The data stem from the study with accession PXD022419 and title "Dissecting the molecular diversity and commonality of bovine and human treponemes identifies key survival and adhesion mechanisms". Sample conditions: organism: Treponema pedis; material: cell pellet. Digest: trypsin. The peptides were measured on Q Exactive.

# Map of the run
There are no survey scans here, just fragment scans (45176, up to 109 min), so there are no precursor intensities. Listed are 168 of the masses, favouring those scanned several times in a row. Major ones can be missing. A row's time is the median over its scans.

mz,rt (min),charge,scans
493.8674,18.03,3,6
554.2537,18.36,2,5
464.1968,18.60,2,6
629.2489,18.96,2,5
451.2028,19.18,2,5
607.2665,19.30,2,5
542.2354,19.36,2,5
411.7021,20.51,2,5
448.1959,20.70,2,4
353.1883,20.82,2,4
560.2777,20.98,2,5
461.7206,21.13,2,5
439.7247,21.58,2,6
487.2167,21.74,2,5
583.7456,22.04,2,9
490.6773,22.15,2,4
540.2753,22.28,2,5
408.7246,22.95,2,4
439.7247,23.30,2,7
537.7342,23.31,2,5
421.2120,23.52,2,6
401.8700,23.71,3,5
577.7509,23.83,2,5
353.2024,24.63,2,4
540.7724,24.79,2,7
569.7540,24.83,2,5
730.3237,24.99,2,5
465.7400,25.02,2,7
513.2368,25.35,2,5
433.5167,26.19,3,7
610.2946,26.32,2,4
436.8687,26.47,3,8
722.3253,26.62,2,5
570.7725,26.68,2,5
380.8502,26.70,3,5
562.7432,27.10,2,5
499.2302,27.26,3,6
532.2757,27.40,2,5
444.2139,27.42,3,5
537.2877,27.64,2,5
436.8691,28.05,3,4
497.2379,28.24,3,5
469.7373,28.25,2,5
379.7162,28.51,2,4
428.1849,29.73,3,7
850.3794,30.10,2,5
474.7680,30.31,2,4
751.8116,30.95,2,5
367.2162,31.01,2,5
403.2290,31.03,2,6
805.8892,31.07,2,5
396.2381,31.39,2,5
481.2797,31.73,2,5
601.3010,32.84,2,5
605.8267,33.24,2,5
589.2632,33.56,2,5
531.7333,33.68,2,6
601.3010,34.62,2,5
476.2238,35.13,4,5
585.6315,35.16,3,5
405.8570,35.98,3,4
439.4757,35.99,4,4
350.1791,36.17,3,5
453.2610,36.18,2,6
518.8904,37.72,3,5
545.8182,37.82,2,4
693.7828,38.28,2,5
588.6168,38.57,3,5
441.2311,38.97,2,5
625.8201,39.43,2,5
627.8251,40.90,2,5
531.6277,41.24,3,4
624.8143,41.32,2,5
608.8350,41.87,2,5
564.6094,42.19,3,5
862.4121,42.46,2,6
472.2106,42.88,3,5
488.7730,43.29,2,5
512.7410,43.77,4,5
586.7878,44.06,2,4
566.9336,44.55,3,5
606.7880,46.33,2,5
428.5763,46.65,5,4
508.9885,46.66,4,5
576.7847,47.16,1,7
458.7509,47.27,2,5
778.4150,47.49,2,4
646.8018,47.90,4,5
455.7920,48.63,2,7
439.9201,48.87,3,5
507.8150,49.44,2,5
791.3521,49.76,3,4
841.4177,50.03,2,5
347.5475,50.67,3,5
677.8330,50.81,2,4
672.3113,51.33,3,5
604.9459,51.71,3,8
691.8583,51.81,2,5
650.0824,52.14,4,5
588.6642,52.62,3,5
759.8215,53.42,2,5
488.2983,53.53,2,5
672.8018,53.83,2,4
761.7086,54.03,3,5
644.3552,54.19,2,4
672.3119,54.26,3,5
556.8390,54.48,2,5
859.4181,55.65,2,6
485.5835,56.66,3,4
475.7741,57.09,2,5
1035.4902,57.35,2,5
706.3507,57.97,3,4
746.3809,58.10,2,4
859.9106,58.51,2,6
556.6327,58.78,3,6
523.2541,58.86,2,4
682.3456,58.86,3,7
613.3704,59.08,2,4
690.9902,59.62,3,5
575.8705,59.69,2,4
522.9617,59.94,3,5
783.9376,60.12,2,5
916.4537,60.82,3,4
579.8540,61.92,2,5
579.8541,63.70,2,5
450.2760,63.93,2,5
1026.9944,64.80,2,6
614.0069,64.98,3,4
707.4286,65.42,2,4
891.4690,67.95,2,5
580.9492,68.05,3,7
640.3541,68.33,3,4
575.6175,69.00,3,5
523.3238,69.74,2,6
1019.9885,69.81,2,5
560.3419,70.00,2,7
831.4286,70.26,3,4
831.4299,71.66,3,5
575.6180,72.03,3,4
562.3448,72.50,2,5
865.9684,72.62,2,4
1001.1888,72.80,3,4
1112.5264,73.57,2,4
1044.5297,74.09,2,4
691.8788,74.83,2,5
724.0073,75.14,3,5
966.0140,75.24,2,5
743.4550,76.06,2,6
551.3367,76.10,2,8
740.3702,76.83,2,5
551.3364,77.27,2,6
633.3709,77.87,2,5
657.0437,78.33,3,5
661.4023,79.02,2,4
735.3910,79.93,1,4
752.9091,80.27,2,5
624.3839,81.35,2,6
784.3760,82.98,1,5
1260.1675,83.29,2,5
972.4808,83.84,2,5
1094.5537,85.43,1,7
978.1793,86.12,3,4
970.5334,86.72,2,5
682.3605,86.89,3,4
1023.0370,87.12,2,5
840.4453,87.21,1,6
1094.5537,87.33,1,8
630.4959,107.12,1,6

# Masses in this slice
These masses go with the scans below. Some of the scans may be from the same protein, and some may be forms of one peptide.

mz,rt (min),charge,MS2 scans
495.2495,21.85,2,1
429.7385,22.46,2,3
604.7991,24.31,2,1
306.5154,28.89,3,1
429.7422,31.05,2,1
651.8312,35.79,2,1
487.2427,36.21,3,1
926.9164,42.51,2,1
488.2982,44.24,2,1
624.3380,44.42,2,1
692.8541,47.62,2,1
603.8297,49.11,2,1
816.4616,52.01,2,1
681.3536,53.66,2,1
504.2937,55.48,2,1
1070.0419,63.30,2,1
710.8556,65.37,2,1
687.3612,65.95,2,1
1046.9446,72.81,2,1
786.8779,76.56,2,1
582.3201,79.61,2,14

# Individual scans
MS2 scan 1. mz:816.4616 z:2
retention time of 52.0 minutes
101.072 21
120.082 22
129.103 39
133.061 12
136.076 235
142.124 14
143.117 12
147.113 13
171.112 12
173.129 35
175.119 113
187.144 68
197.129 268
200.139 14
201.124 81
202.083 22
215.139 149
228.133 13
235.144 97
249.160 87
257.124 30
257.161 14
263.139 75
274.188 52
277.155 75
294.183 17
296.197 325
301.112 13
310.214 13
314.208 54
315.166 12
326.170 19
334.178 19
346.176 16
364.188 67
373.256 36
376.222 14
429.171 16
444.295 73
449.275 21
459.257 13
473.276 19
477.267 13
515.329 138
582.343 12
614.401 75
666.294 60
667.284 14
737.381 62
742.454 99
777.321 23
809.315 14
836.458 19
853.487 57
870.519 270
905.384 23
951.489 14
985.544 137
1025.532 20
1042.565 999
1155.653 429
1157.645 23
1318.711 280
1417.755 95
Shortlist:
* ITVYLGDQQVAAVVR [0.99]
Annotated peaks: Q immonium 101.072; Y immonium 136.076; int. LG-CO 143.117; int. LG 171.112; int. TV-CO 173.129; y1 175.119; a2 187.144; b2-H2O 197.129; int. QV-CO 200.139; int. TV 201.124; b2 215.139; int. QV 228.133; int. VY-CO 235.144; int. YL-CO 249.160; int. QQ 257.124; y2-NH3 257.161; int. VY 263.139; y2 274.188; int. YL 277.155; b3-H2O 296.197; int. GDQ 301.112; b3 314.208; int. YLG 334.178; int. TVY-H2O 346.176; int. TVY 364.188; y3 373.256; int. VYL 376.222; int. GDQQ 429.171; y4 444.295; a4 449.275; b4-H2O 459.257; b4 477.267; y5 515.329; y6 614.401; y7 742.454; y8-NH3 853.487; y8 870.519; y9 985.544; y10-NH3 1025.532; y10 1042.565; y11 1155.653; y12 1318.711

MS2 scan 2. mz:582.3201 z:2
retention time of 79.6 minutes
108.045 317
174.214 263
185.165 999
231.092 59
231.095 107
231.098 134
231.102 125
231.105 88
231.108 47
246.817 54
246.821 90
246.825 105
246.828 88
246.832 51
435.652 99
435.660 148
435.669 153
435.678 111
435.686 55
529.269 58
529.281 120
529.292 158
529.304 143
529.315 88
Shortlist: none found

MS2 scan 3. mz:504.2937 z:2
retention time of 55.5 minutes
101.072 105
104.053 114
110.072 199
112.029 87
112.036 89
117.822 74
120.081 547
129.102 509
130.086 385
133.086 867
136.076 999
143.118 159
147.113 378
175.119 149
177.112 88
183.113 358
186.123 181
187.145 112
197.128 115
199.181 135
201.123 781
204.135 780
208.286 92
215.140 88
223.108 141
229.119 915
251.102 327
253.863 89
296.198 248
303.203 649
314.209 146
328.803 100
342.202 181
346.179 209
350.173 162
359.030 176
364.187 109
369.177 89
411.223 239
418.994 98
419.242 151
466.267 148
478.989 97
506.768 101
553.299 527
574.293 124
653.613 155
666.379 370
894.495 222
Shortlist:
* IDILSYVGK [0.99]
Annotated peaks: y1-H2O 129.102; y1-NH3 130.086; Y immonium 136.076; y1 147.113; y2-H2O 186.123; a2 201.123; y2 204.135; int. SY-CO 223.108; b2 229.119; int. SY 251.102; y3 303.203; a3 314.209; b3 342.202; int. LSY-H2O 346.179; int. SYV 350.173; int. LSY 364.187; y4 466.267; y5 553.299; y6 666.379; y8 894.495

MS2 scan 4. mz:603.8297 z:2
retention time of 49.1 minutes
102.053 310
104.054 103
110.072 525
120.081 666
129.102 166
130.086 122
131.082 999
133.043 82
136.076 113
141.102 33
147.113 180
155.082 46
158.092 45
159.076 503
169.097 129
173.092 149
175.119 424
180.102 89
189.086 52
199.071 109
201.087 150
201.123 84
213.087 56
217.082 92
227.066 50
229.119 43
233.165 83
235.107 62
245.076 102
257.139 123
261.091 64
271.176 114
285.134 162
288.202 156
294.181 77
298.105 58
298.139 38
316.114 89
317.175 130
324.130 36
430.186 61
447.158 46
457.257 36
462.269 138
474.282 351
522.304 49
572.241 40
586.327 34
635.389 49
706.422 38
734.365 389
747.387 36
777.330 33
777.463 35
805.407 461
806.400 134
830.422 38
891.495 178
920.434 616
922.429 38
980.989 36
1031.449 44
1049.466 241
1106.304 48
Shortlist:
* DTVNAAIAYIR [0.99]
Annotated peaks: Y immonium 136.076; y1-NH3 158.092; y1 175.119; a2 189.086; b2-H2O 199.071; b2 217.082; y2-NH3 271.176; y2 288.202; b3-H2O 298.139; y4 522.304; y5 635.389; y6 706.422; y7 777.463; y8 891.495
Another precursor seems to contribute: SAEDAMEWIR (2+), giving b2 159.076; y3 474.282; y5 734.365; y6 805.407; y7 920.434

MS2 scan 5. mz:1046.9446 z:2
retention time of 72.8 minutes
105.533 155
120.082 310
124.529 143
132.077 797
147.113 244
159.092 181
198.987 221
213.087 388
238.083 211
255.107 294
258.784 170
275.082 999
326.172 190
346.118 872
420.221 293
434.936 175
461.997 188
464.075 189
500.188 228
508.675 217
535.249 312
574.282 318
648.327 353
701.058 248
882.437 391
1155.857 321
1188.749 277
Shortlist:
* NC[+57.0215]AC[+57.0215]FSDELNSFIDSWK [0.90]
Annotated peaks: F immonium 120.082; y1 147.113; W immonium 159.092; b2 275.082; b3 346.118; y3 420.221; y4 535.249; y5 648.327; y7 882.437

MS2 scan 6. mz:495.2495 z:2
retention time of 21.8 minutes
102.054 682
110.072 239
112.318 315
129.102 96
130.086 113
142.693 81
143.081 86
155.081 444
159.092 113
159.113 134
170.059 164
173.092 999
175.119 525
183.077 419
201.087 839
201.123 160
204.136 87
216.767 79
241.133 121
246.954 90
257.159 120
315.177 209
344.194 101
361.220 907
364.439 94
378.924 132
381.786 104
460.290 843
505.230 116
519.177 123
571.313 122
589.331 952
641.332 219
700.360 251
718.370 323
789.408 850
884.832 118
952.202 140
Shortlist:
* EAAEEVSVR [0.99]
Annotated peaks: a1 102.054; int. AA 143.081; a2 173.092; y1 175.119; b2-H2O 183.077; b2 201.087; y2-NH3 257.159; y3-NH3 344.194; y3 361.220; y4 460.290; y5-H2O 571.313; y5 589.331; y6-H2O 700.360; y6 718.370; y7 789.408

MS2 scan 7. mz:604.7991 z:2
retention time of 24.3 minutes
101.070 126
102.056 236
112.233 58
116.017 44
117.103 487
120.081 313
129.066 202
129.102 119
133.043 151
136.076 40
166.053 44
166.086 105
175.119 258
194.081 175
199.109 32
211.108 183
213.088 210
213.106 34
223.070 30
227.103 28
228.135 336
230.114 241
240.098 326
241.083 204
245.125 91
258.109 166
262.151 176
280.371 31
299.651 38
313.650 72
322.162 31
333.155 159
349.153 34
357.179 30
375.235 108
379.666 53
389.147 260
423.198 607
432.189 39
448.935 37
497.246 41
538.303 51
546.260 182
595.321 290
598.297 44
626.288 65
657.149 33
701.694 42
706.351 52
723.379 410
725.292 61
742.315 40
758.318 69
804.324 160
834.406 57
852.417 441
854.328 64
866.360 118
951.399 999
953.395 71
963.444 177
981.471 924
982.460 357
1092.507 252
Shortlist:
* VQEEQGYISR [0.99]
Annotated peaks: Q immonium 101.070; E immonium 102.056; Y immonium 136.076; y1 175.119; b2-NH3 211.108; b2 228.135; y2-NH3 245.125; y2 262.151; int. QGY 349.153; b3 357.179; y3 375.235; y4 538.303; y9-H2O²⁺ 546.260; y5 595.321; y6-NH3 706.351; y6 723.379; y7-H2O 834.406; y7 852.417; y8-H2O 963.444; y8 981.471; y9-NH3 1092.507

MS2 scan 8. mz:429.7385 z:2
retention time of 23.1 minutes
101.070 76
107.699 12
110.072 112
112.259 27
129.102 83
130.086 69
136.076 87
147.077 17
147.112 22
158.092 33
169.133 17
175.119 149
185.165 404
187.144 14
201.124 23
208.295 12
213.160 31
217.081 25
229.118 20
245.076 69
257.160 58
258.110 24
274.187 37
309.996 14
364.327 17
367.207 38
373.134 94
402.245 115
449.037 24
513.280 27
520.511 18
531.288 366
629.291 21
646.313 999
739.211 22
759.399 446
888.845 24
Shortlist:
* VLDEQVR [0.99]
Annotated peaks: Q immonium 101.070; y1-NH3 158.092; y1 175.119; a2 185.165; int. LD-CO 201.124; b2 213.160; int. DE-CO 217.081; int. LD 229.118; int. DE 245.076; y2-NH3 257.160; int. EQ 258.110; y2 274.187; int. DEQ 373.134; y3 402.245; y4-H2O 513.280; y4 531.288; y5-NH3 629.291; y5 646.313; y6 759.399

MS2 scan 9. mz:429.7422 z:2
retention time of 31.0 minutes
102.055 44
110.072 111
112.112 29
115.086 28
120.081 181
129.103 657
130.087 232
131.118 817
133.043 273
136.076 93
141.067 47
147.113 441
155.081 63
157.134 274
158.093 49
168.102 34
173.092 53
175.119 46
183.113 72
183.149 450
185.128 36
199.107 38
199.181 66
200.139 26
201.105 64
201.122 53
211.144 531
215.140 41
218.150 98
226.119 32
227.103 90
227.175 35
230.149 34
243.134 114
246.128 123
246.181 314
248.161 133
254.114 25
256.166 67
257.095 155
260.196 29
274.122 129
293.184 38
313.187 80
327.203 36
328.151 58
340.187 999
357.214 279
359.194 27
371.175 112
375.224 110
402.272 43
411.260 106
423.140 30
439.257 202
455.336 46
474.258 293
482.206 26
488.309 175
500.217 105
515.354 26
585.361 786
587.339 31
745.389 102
Shortlist:
* IC[+57.0215]PLEVK [0.98]
Annotated peaks: E immonium 102.055; y1-H2O 129.103; y1-NH3 130.087; C(cam) immonium 133.043; y1 147.113; a2 246.128; y2 246.181; b2 274.122; y5²⁺ 293.184; int. PLE 340.187; y3-H2O 357.214; b3 371.175; y3 375.224; int. PLEV 439.257; y4 488.309; int. C[+57.0215]PLE 500.217; y5 585.361; y6 745.389

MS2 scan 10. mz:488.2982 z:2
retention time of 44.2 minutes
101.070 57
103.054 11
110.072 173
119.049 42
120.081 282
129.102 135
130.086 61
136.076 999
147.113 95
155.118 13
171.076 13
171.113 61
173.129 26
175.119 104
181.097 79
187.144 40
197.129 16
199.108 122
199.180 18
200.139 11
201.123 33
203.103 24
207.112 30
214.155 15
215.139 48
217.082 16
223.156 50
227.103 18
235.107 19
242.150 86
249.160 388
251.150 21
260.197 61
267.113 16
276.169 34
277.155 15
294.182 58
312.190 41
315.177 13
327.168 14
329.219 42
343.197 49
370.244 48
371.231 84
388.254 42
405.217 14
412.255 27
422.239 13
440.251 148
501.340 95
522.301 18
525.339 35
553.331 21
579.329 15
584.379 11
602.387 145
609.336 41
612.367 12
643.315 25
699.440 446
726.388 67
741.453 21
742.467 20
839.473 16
Shortlist:
* YLPTLQLK [0.99]
Annotated peaks: Q immonium 101.070; y1-H2O 129.102; y1-NH3 130.086; Y immonium 136.076; y1 147.113; int. PT-CO 171.113; int. PT-H2O 181.097; int. TL-CO 187.144; int. TL-H2O 197.129; int. PT 199.108; int. LQ-CO 214.155; int. TL 215.139; int. LQ 242.150; a2 249.160; y2 260.197; b2 277.155; int. LPT-H2O 294.182; int. LPT 312.190; int. TLQ 343.197; y3-H2O 370.244; y3-NH3 371.231; y3 388.254; int. PTLQ 440.251; y4 501.340; y5-H2O 584.379; y5 602.387; y6 699.440

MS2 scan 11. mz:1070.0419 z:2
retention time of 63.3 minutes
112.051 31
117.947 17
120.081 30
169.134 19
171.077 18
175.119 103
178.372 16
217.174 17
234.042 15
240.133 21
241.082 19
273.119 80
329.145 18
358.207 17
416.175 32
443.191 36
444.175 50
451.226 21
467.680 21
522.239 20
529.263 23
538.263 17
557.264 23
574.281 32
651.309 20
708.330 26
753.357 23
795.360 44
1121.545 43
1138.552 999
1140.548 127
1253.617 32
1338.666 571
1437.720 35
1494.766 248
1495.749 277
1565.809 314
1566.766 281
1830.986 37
Shortlist:
* TSTGNIAGVSIPVFSGAEFER [0.99]
Annotated peaks: F immonium 120.081; b2-H2O 171.077; y1 175.119; int. TGN 273.119; b4-H2O 329.145; b5-H2O 443.191; b5-NH3 444.175; y3 451.226; b6-NH3 557.264; b6 574.281; y5 651.309; y6 708.330; y7 795.360; y10 1138.552; y12 1338.666; y13 1437.720; y14 1494.766; y15 1565.809

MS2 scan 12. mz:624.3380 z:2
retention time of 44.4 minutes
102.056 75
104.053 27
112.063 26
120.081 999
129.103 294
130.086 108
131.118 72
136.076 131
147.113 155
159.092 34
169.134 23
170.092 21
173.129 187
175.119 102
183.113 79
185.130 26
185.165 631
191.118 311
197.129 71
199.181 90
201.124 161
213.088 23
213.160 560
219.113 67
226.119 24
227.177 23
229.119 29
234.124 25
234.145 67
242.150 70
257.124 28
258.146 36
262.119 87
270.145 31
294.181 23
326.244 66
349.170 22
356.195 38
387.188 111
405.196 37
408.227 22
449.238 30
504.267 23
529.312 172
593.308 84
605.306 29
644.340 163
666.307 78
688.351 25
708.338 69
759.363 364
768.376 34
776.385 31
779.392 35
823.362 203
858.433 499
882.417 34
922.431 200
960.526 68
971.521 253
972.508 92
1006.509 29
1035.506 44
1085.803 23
Shortlist:
* VLIVDDSALM[+15.9949]R [0.99]
Annotated peaks: M immonium 104.053; y1 175.119; a2 185.165; b2 213.160; b3 326.244; int. DSAL 387.188; y5-CH4SO 529.312; y5 593.308; y6-CH4SO 644.340; y6 708.338; y7-CH4SO 759.363; y7 823.362; y8-CH4SO 858.433; y8 922.431; y9-CH4SO 971.521; y9 1035.506

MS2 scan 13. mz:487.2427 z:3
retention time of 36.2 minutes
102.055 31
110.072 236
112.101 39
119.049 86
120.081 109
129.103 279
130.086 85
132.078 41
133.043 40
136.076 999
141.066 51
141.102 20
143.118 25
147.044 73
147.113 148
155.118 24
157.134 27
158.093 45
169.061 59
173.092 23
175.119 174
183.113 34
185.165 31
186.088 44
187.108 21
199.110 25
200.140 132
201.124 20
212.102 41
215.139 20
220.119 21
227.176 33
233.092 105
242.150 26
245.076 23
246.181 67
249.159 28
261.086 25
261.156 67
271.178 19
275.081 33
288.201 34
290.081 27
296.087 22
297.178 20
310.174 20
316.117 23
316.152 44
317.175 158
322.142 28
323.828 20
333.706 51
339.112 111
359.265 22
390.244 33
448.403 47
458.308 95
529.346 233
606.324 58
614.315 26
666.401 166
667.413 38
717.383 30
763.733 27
Shortlist:
* YNC[+57.0215]ENLHAGILR [0.99]
Annotated peaks: E immonium 102.055; H immonium 110.072; C(cam) immonium 133.043; Y immonium 136.076; y1-NH3 158.093; y1 175.119; int. IL 227.176; int. AGI 242.150; b2-NH3 261.086; y2-NH3 271.178; int. NC[+57.0215] 275.081; y2 288.201; int. C[+57.0215]E 290.081; y6²⁺ 333.706; y7²⁺ 390.244; y4 458.308; y5 529.346; y6 666.401

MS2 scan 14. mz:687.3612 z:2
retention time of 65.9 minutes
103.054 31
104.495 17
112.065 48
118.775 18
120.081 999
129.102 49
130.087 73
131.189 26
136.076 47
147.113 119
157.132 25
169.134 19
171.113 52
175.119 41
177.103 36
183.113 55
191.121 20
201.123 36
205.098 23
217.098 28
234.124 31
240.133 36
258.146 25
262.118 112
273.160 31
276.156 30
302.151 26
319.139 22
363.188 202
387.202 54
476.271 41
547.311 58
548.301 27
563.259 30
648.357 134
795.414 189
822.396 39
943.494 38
Shortlist:
* LGFNFFTAISEK [0.99]
Annotated peaks: F immonium 120.081; y1-H2O 129.102; y1-NH3 130.087; y1 147.113; b2 171.113; int. GF-CO 177.103; int. IS-H2O 183.113; int. IS 201.123; int. GF 205.098; int. FN-CO 234.124; y2-H2O 258.146; int. FN 262.118; y2 276.156; int. GFN 319.139; y3 363.188; y4 476.271; y5 547.311; y6 648.357

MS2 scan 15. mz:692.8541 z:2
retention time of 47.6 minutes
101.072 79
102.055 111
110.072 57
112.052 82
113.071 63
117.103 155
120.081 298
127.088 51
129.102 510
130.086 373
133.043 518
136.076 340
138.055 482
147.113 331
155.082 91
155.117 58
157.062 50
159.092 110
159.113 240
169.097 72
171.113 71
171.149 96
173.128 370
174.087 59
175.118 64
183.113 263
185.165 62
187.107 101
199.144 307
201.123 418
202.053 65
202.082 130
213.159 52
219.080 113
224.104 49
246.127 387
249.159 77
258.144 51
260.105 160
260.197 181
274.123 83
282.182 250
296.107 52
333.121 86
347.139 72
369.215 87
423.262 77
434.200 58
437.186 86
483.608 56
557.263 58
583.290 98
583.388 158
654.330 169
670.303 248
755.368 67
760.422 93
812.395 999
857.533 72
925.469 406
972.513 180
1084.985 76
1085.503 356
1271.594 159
Shortlist:
* ISVC[+57.0215]LGTAC[+57.0215]YLK [0.99]
Annotated peaks: y1-H2O 129.102; y1-NH3 130.086; C(cam) immonium 133.043; Y immonium 136.076; y1 147.113; int. SV-CO 159.113; int. SV-H2O 169.097; int. LG 171.113; a2 173.128; b2-H2O 183.113; int. SV 187.107; b2 201.123; int. C[+57.0215]L-CO 246.127; int. VC[+57.0215] 260.105; y2 260.197; int. C[+57.0215]L 274.123; b3-H2O 282.182; int. TAC[+57.0215] 333.121; int. SVC[+57.0215] 347.139; y3 423.262; int. C[+57.0215]YL 437.186; y4 583.290; y5 654.330; y6 755.368; y7 812.395; y8 925.469; y9 1085.503; y11 1271.594

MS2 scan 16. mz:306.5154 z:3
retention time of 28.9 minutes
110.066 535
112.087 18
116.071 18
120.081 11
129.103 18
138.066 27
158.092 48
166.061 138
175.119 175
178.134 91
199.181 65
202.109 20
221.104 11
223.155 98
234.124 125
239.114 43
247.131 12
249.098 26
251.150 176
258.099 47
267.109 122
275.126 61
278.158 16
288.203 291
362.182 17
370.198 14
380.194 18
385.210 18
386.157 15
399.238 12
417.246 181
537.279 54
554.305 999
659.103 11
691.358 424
Shortlist:
* LLHHELR [0.99]
Annotated peaks: R-NH3 immonium 112.087; y1-NH3 158.092; y1 175.119; a2 199.181; int. HE-CO 239.114; int. HH-CO 247.131; int. HE-H2O 249.098; b4²⁺ 251.150; int. HE 267.109; int. HH 275.126; y2 288.203; int. HEL-H2O 362.182; int. HEL 380.194; y3-H2O 399.238; y3 417.246; y4-NH3 537.279; y4 554.305; y5 691.358

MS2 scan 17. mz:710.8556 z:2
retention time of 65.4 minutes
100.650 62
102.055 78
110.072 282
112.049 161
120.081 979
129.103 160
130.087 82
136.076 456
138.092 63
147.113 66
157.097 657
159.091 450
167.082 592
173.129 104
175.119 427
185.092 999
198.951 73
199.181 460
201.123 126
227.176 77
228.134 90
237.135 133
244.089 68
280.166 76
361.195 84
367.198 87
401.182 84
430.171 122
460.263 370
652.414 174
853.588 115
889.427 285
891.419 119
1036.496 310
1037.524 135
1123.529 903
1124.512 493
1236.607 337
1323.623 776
Shortlist: none found

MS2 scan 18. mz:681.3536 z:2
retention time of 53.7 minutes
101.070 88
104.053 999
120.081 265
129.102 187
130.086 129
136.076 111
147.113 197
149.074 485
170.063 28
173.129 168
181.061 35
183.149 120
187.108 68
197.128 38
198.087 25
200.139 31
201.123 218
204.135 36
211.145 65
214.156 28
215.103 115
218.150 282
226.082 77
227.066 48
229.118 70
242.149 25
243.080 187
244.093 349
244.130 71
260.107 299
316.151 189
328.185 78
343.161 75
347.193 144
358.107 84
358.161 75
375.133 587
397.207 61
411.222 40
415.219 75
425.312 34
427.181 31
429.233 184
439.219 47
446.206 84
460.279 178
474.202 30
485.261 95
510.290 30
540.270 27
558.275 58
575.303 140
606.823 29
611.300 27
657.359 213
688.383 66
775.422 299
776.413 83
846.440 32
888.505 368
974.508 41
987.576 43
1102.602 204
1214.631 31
Shortlist:
* MQDVLSLDLEAK [0.99]
Annotated peaks: Q immonium 101.070; M immonium 104.053; y1-H2O 129.102; y1-NH3 130.086; y1 147.113; int. DV-CO 187.108; y2-H2O 200.139; y2-NH3 201.123; int. DV 215.103; y2 218.150; int. LD 229.118; b2-NH3 243.080; int. QD 244.093; b2 260.107; int. SLD 316.151; int. DVL 328.185; int. QDV 343.161; y3 347.193; b3-NH3 358.107; int. DLE 358.161; b3 375.133; int. DVLS 415.219; int. LSLD 429.233; a4 446.206; y4 460.279; b4 474.202; y5-NH3 558.275; y5 575.303; y11-H2O²⁺ 606.823; y6 688.383; y7 775.422; y8 888.505; y9 987.576; y10 1102.602

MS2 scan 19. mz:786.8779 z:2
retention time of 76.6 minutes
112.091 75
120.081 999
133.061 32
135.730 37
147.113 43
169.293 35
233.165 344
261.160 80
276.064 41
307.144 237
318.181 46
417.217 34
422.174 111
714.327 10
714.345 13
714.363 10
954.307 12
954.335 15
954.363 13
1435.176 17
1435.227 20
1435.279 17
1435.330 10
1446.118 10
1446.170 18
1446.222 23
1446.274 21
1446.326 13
Shortlist:
* FLDC[+57.0215]FLELIDC[+57.0215]K [0.90]
Annotated peaks: F immonium 120.081; y1 147.113; a2 233.165; b2 261.160; int. DC[+57.0215] 276.064; y2 307.144; y3 422.174

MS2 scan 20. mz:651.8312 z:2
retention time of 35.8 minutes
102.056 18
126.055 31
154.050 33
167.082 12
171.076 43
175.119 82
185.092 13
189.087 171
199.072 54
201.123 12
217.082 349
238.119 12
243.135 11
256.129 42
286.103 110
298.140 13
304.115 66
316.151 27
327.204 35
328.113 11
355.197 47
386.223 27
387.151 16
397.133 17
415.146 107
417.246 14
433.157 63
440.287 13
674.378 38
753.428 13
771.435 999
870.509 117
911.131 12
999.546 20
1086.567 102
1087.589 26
Shortlist:
* SESEVPSAVLER [0.99]
Annotated peaks: E immonium 102.056; int. PS-H2O 167.082; y1 175.119; int. PS 185.092; a2 189.087; b2-H2O 199.072; b2 217.082; int. PSA-H2O 238.119; int. LE 243.135; int. PSA 256.129; b3-H2O 286.103; int. SEV-H2O 298.140; b3 304.115; int. SEV 316.151; int. VPSA 355.197; y7²⁺ 386.223; b4-H2O 415.146; y3 417.246; b4 433.157; y6 674.378; y7-H2O 753.428; y7 771.435; y8 870.509; y9 999.546

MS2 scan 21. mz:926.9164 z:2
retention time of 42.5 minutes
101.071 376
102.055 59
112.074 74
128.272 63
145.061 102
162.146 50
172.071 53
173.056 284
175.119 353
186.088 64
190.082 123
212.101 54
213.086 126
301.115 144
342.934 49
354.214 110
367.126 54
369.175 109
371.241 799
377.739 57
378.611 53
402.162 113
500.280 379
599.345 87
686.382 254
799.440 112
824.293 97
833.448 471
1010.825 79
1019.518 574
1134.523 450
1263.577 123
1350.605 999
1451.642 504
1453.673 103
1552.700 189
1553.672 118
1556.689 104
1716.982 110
Shortlist:
* DGQTTSEDGEFSVEPVR [0.99]
Annotated peaks: Q immonium 101.071; E immonium 102.055; a2 145.061; b2 173.056; y1 175.119; int. GQ 186.088; b3 301.115; y3-NH3 354.214; y3 371.241; b4 402.162; y4 500.280; y5 599.345; y6 686.382; y7 833.448; y9 1019.518; y10 1134.523; y11 1263.577; y12 1350.605; y13 1451.642; y14 1552.700

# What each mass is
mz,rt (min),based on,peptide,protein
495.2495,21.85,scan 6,EAAEEVSVR,NADH dehydrogenase (Ubiquinone) 24 kDa subunit (S5ZLF9)
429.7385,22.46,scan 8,VLDEQVR,atpD
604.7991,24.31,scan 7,VQEEQGYISR,NADH dehydrogenase (Ubiquinone) 24 kDa subunit (S5ZLF9)
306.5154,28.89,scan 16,LLHHELR,atpD
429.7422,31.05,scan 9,IC[+57.0215]PLEVK,cheB
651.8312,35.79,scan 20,SESEVPSAVLER,NADH dehydrogenase (Ubiquinone) 24 kDa subunit (S5ZLF9)
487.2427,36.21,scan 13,YNC[+57.0215]ENLHAGILR,PD-(D/E)XK nuclease superfamily protein (S5ZK66)
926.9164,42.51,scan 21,DGQTTSEDGEFSVEPVR,NADH dehydrogenase (Ubiquinone) 24 kDa subunit (S5ZLF9)
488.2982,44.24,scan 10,YLPTLQLK,atpD
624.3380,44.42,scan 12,VLIVDDSALM[+15.9949]R,cheB
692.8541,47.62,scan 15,ISVC[+57.0215]LGTAC[+57.0215]YLK,NADH dehydrogenase (Ubiquinone) 24 kDa subunit (S5ZLF9)
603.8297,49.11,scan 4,DTVNAAIAYIR,HEAT repeat-containing PBS lyase (S6A7Y4)
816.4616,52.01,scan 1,ITVYLGDQQVAAVVR,atpD
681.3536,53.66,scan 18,MQDVLSLDLEAK,atpD
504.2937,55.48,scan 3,IDILSYVGK,PD-(D/E)XK nuclease superfamily protein (S5ZK66)
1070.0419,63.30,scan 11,TSTGNIAGVSIPVFSGAEFER,atpD
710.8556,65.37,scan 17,unassigned,-
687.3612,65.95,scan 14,LGFNFFTAISEK,PD-(D/E)XK nuclease superfamily protein (S5ZK66)
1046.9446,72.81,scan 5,NC[+57.0215]AC[+57.0215]FSDELNSFIDSWK,NADH dehydrogenase (Ubiquinone) 24 kDa subunit (S5ZLF9)
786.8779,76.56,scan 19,FLDC[+57.0215]FLELIDC[+57.0215]K,PD-(D/E)XK nuclease superfamily protein (S5ZK66)
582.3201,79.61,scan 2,unassigned,-

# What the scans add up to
- Scans 1, 8, 10, 11, 16 and 18: 6 peptides of V-type ATP synthase subunit D (atpD, S6A4A5, Treponema pedis). These scans cover residues 23-30, 84-104, 123-148 and 172-186 of its 203 residues.
- Scans 3, 13, 14 and 19: 4 peptides of PD-(D/E)XK nuclease superfamily protein (TPE_0471, S5ZK66, Treponema pedis). These scans cover residues 47-70, 85-96 and 169-177 of its 410 residues.
- Scans 5, 6, 7, 15, 20 and 21: 6 peptides of NADH dehydrogenase (Ubiquinone) 24 kDa subunit (TPE_0916, S5ZLF9, Treponema pedis). These scans cover residues 3-19, 32-50, 78-89, 106-122 and 157-168 of its 168 residues.
- Scans 9 and 12: 2 peptides of Protein-glutamate methylesterase/protein-glutamine glutaminase (cheB, A0AA87NU91, Treponema medium). These scans cover residues 6-16 and 248-254 of its 387 residues.